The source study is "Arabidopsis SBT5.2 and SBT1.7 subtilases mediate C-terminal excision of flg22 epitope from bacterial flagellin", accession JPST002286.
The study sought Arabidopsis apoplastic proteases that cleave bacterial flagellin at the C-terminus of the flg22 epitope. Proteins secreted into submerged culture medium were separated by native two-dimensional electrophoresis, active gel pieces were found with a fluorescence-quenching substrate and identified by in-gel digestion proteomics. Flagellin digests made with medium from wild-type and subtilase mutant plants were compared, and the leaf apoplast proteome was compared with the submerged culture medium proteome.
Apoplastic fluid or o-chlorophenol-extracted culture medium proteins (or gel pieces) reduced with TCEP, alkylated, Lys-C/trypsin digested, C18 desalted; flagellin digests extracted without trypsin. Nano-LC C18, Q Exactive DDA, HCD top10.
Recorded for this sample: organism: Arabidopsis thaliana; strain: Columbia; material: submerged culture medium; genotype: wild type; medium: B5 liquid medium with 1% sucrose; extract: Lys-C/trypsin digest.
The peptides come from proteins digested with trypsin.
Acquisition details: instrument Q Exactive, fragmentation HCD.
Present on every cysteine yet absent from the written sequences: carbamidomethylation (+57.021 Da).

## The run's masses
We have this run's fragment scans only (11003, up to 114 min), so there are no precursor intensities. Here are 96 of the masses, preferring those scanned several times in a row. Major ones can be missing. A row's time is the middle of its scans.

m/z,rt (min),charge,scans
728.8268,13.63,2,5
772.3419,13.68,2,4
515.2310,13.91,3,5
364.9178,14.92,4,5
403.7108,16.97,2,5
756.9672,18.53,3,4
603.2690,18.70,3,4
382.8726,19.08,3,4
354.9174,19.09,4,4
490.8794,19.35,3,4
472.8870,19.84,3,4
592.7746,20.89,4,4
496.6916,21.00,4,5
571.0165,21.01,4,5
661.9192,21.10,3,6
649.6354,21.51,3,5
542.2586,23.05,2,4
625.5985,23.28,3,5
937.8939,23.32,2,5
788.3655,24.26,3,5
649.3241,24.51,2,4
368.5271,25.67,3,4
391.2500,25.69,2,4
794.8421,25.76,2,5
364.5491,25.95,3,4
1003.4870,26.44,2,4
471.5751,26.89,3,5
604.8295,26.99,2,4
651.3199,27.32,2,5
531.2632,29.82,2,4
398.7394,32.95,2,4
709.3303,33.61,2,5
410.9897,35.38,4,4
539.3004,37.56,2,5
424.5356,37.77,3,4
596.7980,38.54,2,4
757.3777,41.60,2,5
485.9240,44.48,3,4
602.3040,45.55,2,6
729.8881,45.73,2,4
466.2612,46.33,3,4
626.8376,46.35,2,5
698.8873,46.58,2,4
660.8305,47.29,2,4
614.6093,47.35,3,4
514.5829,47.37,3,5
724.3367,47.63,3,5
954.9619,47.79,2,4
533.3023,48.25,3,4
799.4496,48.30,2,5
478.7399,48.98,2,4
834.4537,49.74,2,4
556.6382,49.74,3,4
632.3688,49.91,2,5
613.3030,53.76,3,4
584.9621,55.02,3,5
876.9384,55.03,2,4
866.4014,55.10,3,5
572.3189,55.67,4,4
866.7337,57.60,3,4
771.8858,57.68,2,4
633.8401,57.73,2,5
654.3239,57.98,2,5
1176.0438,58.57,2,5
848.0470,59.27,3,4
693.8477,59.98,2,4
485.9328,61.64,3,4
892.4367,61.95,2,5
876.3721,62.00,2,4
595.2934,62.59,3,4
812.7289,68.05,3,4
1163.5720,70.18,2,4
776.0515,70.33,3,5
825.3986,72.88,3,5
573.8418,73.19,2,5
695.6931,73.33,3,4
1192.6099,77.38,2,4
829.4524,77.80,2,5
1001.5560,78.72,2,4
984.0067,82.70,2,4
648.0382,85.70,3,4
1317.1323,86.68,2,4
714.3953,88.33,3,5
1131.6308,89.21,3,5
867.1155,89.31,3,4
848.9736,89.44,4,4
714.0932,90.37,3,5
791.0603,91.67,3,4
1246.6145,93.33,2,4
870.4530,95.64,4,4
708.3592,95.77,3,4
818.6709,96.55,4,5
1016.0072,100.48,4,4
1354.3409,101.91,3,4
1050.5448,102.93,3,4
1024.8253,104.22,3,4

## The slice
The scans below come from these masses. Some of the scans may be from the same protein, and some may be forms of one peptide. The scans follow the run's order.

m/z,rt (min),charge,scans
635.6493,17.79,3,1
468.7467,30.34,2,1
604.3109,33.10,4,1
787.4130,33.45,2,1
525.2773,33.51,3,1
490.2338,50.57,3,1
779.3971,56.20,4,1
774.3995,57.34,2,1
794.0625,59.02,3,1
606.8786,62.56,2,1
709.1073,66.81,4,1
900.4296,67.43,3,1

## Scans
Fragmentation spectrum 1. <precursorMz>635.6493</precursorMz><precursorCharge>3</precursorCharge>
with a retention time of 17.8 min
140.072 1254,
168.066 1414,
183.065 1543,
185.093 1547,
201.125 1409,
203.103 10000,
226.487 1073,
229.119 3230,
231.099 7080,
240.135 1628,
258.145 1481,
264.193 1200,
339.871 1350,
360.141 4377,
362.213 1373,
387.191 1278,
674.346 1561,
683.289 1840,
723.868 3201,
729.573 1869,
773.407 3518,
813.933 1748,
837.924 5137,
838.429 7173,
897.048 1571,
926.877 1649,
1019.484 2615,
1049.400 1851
Possible identities:
#1 TEEVVEAKKEEEVEEK - 0.90
Protein: Cytosolic calcium-binding protein 1 (CCaP1, Q9SXE9, Arabidopsis thaliana)
Peak identities:
- y3(2+), 203.10
- y8, 1019.48
- y11(2+), 674.35
- y12(2+), 723.87
- y13(2+), 773.41
- y14(2+), 837.92
- b2, 231.10
- b3, 360.14
- y2-H2O, 258.15
- y3-H2O, 387.19
- EV-CO internal, 201.13
- EV internal, 229.12
- y14(2+) iso1, 838.43

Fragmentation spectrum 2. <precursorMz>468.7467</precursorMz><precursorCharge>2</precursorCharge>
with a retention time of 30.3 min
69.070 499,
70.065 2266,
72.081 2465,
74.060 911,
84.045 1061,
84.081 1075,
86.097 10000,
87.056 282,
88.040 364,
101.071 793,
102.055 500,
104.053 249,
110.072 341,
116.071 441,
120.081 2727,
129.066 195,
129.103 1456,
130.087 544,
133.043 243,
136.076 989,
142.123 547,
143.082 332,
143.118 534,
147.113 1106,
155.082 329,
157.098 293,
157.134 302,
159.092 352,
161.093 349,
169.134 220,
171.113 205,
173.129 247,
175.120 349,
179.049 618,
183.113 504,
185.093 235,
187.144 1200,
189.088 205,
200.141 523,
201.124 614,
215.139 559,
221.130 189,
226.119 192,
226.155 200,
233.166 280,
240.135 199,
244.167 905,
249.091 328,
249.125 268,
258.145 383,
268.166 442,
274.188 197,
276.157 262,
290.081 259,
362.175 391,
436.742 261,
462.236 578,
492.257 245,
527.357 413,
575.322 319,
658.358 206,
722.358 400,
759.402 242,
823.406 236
Possible identities:
#1 ITM(ox)IWEK - 0.99
Protein: AT4G23670 protein (At4g23670, Q9SUR0, Arabidopsis thaliana) (or a close relative)
Peak identities:
- y1, 147.11
- y2, 276.16
- y3, 462.24
- y4, 575.32
- y5, 722.36
- y6, 823.41
- b2, 215.14
- b3, 362.18
- y1-H2O, 129.10
- y1-NH3, 130.09
- y2-H2O, 258.15
- y5-CH4SO, 658.36
- y6-CH4SO, 759.40
- a2, 187.14
- imm(T), 74.06
- imm(E-H2O), 84.05
- imm(K-NH3), 84.08
- imm(L/I), 86.10
- imm(E), 102.06
- imm(M), 104.05
- imm(W), 159.09

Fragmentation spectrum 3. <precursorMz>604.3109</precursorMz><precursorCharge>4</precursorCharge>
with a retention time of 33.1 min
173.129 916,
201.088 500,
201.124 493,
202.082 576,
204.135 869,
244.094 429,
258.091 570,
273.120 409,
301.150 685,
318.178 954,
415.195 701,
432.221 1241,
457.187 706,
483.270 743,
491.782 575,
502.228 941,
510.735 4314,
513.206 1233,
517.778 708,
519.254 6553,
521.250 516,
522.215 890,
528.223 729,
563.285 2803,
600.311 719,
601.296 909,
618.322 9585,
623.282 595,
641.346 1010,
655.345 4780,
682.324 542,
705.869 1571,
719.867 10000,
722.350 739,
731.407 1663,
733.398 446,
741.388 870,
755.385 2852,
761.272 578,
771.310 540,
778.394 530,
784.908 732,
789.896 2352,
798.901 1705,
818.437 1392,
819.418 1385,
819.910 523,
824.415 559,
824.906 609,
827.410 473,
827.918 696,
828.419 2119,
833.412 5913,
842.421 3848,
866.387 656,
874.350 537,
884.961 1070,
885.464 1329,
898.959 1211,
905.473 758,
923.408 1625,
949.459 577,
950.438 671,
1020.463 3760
Possible identities:
#1 RVVPNRENCLAEASSIVSNNGK - 0.99
Protein: phosphoglucomutase (alpha-D-glucose-1,6-bisphosphate-dependent) (AT9943_LOCUS5174, A0A7G2E3S3, Arabidopsis thaliana)
Peak identities:
- y2, 204.14
- y3, 318.18
- y4, 432.22
- y5, 519.25
- y6, 618.32
- y7, 731.41
- y8, 818.44
- y9, 905.47
- b8(2+), 483.27
- b9(2+), 563.29
- b11(2+), 655.35
- b12(2+), 719.87
- b13(2+), 755.39
- b14(2+), 798.90
- b15(2+), 842.42
- b16(2+), 898.96
- y3-NH3, 301.15
- y4-NH3, 415.20
- y5-NH3, 502.23
- y6-H2O, 600.31
- y6-NH3, 601.30
- b14-H2O(2+), 789.90
- b15-H2O(2+), 833.41
- SI-CO internal, 173.13
- AE internal, 201.09
- SI internal, 201.12
- SN internal, 202.08
- EN internal, 244.09

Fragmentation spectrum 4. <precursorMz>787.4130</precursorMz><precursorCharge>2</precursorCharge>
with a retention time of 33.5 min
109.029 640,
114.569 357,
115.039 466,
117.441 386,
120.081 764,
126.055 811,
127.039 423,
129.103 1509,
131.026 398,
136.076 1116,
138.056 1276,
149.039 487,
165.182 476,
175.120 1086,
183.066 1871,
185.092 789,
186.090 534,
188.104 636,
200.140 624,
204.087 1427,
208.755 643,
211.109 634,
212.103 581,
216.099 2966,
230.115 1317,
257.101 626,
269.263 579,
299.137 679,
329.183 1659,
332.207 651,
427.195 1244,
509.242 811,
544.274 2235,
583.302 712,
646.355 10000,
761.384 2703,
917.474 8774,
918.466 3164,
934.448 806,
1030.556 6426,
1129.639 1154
Possible identities:
#1 NTTQVIGVDPSSTVR - 0.99
Protein: Nitrilase 3 (NIT3, P46010, Arabidopsis thaliana)
Peak identities:
- y1, 175.12
- y6, 646.36
- y7, 761.38
- y9, 917.47
- y10, 1030.56
- b2, 216.10
- b5, 544.27
- b3-H2O, 299.14
- b4-H2O, 427.20
- a2, 188.10
- PS internal, 185.09
- TQ-H2O internal, 212.10
- TQ internal, 230.12
- TQV internal, 329.18

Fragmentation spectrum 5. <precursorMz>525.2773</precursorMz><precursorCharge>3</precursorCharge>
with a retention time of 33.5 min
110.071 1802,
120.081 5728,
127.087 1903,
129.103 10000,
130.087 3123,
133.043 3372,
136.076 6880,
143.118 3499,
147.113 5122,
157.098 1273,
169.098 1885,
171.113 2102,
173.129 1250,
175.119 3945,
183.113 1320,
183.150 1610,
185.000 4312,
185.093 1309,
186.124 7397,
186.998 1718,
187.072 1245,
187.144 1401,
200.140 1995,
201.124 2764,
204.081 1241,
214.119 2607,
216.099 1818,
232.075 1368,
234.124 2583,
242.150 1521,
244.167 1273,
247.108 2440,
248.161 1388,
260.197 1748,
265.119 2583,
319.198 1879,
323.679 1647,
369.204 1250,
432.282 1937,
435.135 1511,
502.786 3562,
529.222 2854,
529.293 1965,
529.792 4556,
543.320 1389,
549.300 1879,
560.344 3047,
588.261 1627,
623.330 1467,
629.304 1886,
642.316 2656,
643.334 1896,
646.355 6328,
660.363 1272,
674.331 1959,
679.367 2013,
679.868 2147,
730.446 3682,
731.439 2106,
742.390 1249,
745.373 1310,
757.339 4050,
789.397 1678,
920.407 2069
Same neutral mass as scan 4, at another charge and at about the same time. Shared peaks include that scan's b2, y1 and y6.
Possible identities:
#1 NTTQVIGVDPSSTVR - 0.90
Protein: Nitrilase 3 (NIT3, P46010, Arabidopsis thaliana)
Peak identities:
- y1, 175.12
- y5, 549.30
- y6, 646.36
- y6(2+), 323.68
- y13(2+), 679.87
- b2, 216.10

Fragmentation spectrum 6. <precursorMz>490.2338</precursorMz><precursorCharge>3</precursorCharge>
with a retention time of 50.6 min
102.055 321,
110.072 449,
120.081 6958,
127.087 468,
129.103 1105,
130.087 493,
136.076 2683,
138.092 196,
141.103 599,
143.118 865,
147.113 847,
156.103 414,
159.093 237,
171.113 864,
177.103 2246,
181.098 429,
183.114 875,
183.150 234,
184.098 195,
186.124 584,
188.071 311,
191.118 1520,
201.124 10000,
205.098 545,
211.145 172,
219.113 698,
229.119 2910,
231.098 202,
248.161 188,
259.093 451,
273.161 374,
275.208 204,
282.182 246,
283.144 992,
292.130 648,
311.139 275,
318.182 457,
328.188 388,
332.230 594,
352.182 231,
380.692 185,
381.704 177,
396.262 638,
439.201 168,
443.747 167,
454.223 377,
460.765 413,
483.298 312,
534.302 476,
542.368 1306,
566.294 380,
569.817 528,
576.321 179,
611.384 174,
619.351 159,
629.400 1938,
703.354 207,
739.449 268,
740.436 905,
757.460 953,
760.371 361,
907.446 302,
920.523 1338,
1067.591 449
Possible identities:
#1 GFEEVFGHGFNTK - 0.99
Protein: Metal-dependent protein hydrolase (MJC20.7, F4K000, Arabidopsis thaliana)
Peak identities:
- y1, 147.11
- y2, 248.16
- y5, 566.29
- y6, 703.35
- y6(2+), 352.18
- y7, 760.37
- y7(2+), 380.69
- y8, 907.45
- y8(2+), 454.22
- b2, 205.10
- y1-H2O, 129.10
- y1-NH3, 130.09
- a2, 177.10
- imm(E), 102.06
- imm(H), 110.07
- imm(F), 120.08

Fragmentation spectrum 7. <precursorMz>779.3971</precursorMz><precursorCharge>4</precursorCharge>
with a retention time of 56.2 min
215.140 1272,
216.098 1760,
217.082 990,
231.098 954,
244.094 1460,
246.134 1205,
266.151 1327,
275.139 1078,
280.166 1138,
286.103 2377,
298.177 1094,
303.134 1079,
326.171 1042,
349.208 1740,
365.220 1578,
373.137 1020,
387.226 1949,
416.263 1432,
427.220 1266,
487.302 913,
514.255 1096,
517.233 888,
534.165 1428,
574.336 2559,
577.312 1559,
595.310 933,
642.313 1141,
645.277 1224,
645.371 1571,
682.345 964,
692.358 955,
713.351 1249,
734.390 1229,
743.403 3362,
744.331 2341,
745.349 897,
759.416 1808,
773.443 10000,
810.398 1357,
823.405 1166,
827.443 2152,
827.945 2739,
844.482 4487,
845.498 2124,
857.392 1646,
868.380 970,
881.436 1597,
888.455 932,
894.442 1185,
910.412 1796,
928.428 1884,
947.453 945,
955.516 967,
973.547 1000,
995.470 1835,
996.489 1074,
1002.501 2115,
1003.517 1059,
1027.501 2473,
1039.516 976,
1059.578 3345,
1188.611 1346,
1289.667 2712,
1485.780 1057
Possible identities:
#1 AVESEEVTTVSESLPAPVTESQAPVEVTTK - 0.90
Protein: Cytosolic calcium-binding protein 1 (CCaP1, Q9SXE9, Arabidopsis thaliana)
Peak identities:
- y3, 349.21
- y5, 577.31
- y7, 773.44
- y7(2+), 387.23
- y8, 844.48
- y10, 1059.58
- y11, 1188.61
- y12, 1289.67
- y14, 1485.78
- y14(2+), 743.40
- y16(2+), 827.44
- b6, 645.28
- b7, 744.33
- y9-NH3, 955.52
- y14-H2O(2+), 734.39
- b9-H2O, 928.43
- b10-H2O, 1027.50
- SQ internal, 216.10
- ES internal, 217.08
- TE internal, 231.10
- PAP internal, 266.15
- SLP-H2O internal, 280.17
- SLP internal, 298.18
- PVE internal, 326.17
- PAPV internal, 365.22
- ESLP internal, 427.22
- PVTES internal, 514.26
- PAPVTE internal, 595.31
- PVTESQ internal, 642.31
- y16(2+) iso1, 827.95

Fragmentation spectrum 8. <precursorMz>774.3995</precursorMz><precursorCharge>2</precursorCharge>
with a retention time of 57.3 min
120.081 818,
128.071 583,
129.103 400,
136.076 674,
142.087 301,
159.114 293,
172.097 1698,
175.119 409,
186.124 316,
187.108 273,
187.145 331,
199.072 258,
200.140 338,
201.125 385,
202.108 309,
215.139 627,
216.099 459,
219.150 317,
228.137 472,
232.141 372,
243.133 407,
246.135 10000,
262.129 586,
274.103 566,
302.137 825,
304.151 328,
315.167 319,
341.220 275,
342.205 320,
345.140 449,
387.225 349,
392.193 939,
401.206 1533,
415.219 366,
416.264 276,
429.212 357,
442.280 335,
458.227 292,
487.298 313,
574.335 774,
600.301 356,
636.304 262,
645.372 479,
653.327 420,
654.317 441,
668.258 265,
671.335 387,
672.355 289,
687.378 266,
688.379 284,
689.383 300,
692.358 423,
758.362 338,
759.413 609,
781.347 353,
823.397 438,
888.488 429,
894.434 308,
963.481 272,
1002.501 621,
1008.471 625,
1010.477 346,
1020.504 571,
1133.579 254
Possible identities:
#1 SVDIIGFGSGPELEK - 0.90
Protein: Leucine aminopeptidase 2, chloroplastic (LAP2, Q944P7, Arabidopsis thaliana)
Peak identities:
- y6, 672.36
- y9, 963.48
- y10, 1020.50
- y11, 1133.58
- b2, 187.11
- b3, 302.14
- b4, 415.22
- y1-H2O, 129.10
- y10-H2O, 1002.50
- a2, 159.11
- a4, 387.23
- imm(F), 120.08

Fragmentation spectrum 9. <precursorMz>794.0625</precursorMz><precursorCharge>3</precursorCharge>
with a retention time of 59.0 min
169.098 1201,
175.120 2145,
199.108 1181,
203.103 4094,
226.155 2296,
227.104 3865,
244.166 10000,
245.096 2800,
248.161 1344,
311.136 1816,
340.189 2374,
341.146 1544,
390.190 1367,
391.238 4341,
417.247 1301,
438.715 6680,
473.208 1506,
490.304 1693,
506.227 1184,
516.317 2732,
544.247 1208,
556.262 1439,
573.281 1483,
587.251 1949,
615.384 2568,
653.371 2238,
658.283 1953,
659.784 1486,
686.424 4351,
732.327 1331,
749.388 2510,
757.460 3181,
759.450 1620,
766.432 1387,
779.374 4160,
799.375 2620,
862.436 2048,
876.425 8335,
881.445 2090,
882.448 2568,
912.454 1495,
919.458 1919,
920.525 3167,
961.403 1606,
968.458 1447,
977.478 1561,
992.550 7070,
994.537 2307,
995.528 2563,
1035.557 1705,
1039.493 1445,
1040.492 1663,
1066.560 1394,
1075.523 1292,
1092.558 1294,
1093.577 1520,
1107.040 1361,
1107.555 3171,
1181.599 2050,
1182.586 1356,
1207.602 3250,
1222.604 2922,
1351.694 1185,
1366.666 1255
Possible identities: unknown

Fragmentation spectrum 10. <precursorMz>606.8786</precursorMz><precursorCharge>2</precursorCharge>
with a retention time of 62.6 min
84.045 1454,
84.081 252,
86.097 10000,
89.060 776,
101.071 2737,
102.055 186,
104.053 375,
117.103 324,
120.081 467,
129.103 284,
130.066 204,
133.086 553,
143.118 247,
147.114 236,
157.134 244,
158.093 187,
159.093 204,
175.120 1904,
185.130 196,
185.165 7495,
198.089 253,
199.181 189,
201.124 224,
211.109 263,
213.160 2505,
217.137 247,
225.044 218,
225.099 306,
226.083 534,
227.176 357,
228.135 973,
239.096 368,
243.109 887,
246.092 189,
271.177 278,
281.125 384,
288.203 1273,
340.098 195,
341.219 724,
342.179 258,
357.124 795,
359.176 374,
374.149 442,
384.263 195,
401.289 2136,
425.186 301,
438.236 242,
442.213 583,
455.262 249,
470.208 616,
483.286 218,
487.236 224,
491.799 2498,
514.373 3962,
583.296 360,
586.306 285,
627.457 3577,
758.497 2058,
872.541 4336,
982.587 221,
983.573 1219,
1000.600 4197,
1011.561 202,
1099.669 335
Possible identities:
#1 IVQNMILLLR - 0.99
Protein: phosphoglucomutase (alpha-D-glucose-1,6-bisphosphate-dependent) (AT9943_LOCUS5174, A0A7G2E3S3, Arabidopsis thaliana)
Peak identities:
- y1, 175.12
- y2, 288.20
- y3, 401.29
- y4, 514.37
- y5, 627.46
- y6, 758.50
- y7, 872.54
- y8, 1000.60
- y9, 1099.67
- b2, 213.16
- b3, 341.22
- b4, 455.26
- b5, 586.31
- y1-NH3, 158.09
- y2-NH3, 271.18
- y3-NH3, 384.26
- y8-NH3, 983.57
- b4-NH3, 438.24
- a2, 185.17
- IL-CO internal, 199.18
- IL internal, 227.18
- VQ internal, 228.14
- QN internal, 243.11
- NM internal, 246.09
- VQN internal, 342.18
- NMI internal, 359.18
- QNM internal, 374.15
- QNMI internal, 487.24
- imm(Q-NH3), 84.05
- imm(L/I), 86.10
- imm(Q), 101.07
- imm(M), 104.05

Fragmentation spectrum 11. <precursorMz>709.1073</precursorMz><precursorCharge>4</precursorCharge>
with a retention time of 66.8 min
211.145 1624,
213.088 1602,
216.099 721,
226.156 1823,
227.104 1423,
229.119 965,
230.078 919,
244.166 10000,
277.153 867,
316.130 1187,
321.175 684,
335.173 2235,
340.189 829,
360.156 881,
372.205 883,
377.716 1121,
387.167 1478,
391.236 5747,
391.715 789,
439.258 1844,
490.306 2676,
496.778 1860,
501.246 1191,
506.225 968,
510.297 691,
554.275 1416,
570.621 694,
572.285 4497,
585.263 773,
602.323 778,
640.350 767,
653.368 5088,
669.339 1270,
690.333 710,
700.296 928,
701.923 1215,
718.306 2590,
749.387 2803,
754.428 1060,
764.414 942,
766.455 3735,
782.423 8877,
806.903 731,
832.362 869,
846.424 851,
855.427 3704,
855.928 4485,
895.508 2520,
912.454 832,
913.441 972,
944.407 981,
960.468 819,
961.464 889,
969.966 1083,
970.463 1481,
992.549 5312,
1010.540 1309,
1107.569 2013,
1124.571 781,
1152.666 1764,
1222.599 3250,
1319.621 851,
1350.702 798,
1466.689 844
Possible identities:
#1 GKWEAPLIDNPDFKDDPELYVFPK - 0.50
#2 GKWEAPLIDNPDFKDDPEIYVFPK - 0.50
Protein: Calreticulin-2 (CRT2, Q38858, Arabidopsis thaliana)
Peak identities (first sequence):
- y2, 244.17
- y3, 391.24
- y4, 490.31
- y5, 653.37
- y6, 766.46
- y8, 992.55
- y8(2+), 496.78
- y9, 1107.57
- y10, 1222.60
- y11, 1350.70
- y12(2+), 749.39
- y13(2+), 806.90
- y14(2+), 855.43
- y14(3+), 570.62
- y15(2+), 912.45
- b3, 372.21
- b4, 501.25
- b5, 572.29
- b6, 669.34
- b6(2+), 335.17
- b7, 782.42
- b7(2+), 391.72
- b8, 895.51
- b9, 1010.54
- b10, 1124.57
- b17(2+), 969.97
- y2-H2O, 226.16
- y14-H2O(2+), 846.42
- b5-H2O, 554.28
- b7-H2O, 764.41
- b12-NH3, 1319.62
- b13-NH3, 1466.69
- b17-NH3(2+), 961.46
- a7, 754.43
- PL internal, 211.15
- PD internal, 213.09
- PE internal, 227.10
- ID internal, 229.12
- DN internal, 230.08
- LY internal, 277.15
- WE internal, 316.13
- PEL internal, 340.19
- PDF internal, 360.16
- WEA internal, 387.17
- PLID internal, 439.26
- DFKD internal, 506.23
- PELYV internal, 602.32
- PDFKDD internal, 718.31
- y14(2+) iso1, 855.93
- b17(2+) iso1, 970.46

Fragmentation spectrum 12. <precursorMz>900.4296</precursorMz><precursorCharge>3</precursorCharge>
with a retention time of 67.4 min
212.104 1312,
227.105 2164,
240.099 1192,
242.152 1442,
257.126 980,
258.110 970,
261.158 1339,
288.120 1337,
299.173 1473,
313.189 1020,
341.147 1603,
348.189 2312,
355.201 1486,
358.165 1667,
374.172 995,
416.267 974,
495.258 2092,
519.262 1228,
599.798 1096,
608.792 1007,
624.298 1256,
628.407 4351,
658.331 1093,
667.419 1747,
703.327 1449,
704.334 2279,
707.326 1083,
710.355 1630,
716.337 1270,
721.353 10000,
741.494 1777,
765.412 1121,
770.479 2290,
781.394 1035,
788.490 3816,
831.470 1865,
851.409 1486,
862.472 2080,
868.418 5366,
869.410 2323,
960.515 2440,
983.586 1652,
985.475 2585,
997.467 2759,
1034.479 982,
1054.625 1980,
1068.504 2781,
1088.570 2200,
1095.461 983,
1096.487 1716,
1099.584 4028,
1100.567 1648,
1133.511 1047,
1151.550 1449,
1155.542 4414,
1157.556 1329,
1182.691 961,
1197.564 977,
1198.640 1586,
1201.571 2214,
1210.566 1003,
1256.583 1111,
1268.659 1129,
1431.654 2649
Possible identities:
#1 GIQTSEDYRFYAISAEFPEFSNK - 0.99
Protein: Calreticulin-2 (CRT2, Q38858, Arabidopsis thaliana) (or a close relative)
Peak identities:
- y2, 261.16
- y3, 348.19
- y4, 495.26
- y5, 624.30
- y6, 721.35
- y7, 868.42
- y8, 997.47
- y9, 1068.50
- y10, 1155.54
- b3, 299.17
- b10, 1197.56
- b12, 1431.65
- b12(2+), 716.34
- y6-H2O, 703.33
- y6-NH3, 704.33
- y7-NH3, 851.41
- y21-NH3(2+), 1256.58
- b12-H2O(2+), 707.33
- SAE internal, 288.12
- EFP internal, 374.17

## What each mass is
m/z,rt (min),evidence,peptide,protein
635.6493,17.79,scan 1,TEEVVEAKKEEEVEEK,CCaP1
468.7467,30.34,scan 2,ITM(ox)IWEK,AT4G23670 protein (Q9SUR0) (or a close relative)
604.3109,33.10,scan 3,RVVPNRENCLAEASSIVSNNGK,"phosphoglucomutase (alpha-D-glucose-1,6-bisphosphate-dependent) (A0A7G2E3S3)"
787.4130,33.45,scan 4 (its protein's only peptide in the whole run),NTTQVIGVDPSSTVR,NIT3 (rests on one peptide)
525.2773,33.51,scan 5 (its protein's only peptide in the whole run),NTTQVIGVDPSSTVR,NIT3 (rests on one peptide)
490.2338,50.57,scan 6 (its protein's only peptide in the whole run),GFEEVFGHGFNTK,MJC20.7 (rests on one peptide)
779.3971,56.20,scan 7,AVESEEVTTVSESLPAPVTESQAPVEVTTK,CCaP1
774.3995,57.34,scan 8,SVDIIGFGSGPELEK,LAP2
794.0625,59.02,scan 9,unlabelled,-
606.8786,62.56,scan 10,IVQNMILLLR,"phosphoglucomutase (alpha-D-glucose-1,6-bisphosphate-dependent) (A0A7G2E3S3)"
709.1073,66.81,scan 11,GKWEAPLIDNPDFKDDPELYVFPK (I or L uncertain),CRT2
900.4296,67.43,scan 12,GIQTSEDYRFYAISAEFPEFSNK,CRT2 (or a close relative)

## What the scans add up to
- Scans 1 and 7: 2 peptides of Cytosolic calcium-binding protein 1 (CCaP1, Q9SXE9, Arabidopsis thaliana). These scans cover residues 24-53 and 100-115 of its 152 residues.
- Scans 3 and 10: 2 peptides of phosphoglucomutase (alpha-D-glucose-1,6-bisphosphate-dependent) (AT9943_LOCUS5174, A0A7G2E3S3, Arabidopsis thaliana). These scans cover residues 112-143 of its 783 residues.
- Scans 11 and 12: 2 peptides of Calreticulin-2 (CRT2, Q38858, Arabidopsis thaliana). These scans cover residues 68-90 and 291-314 of its 424 residues. 1 of the peptides could also come from a close relative.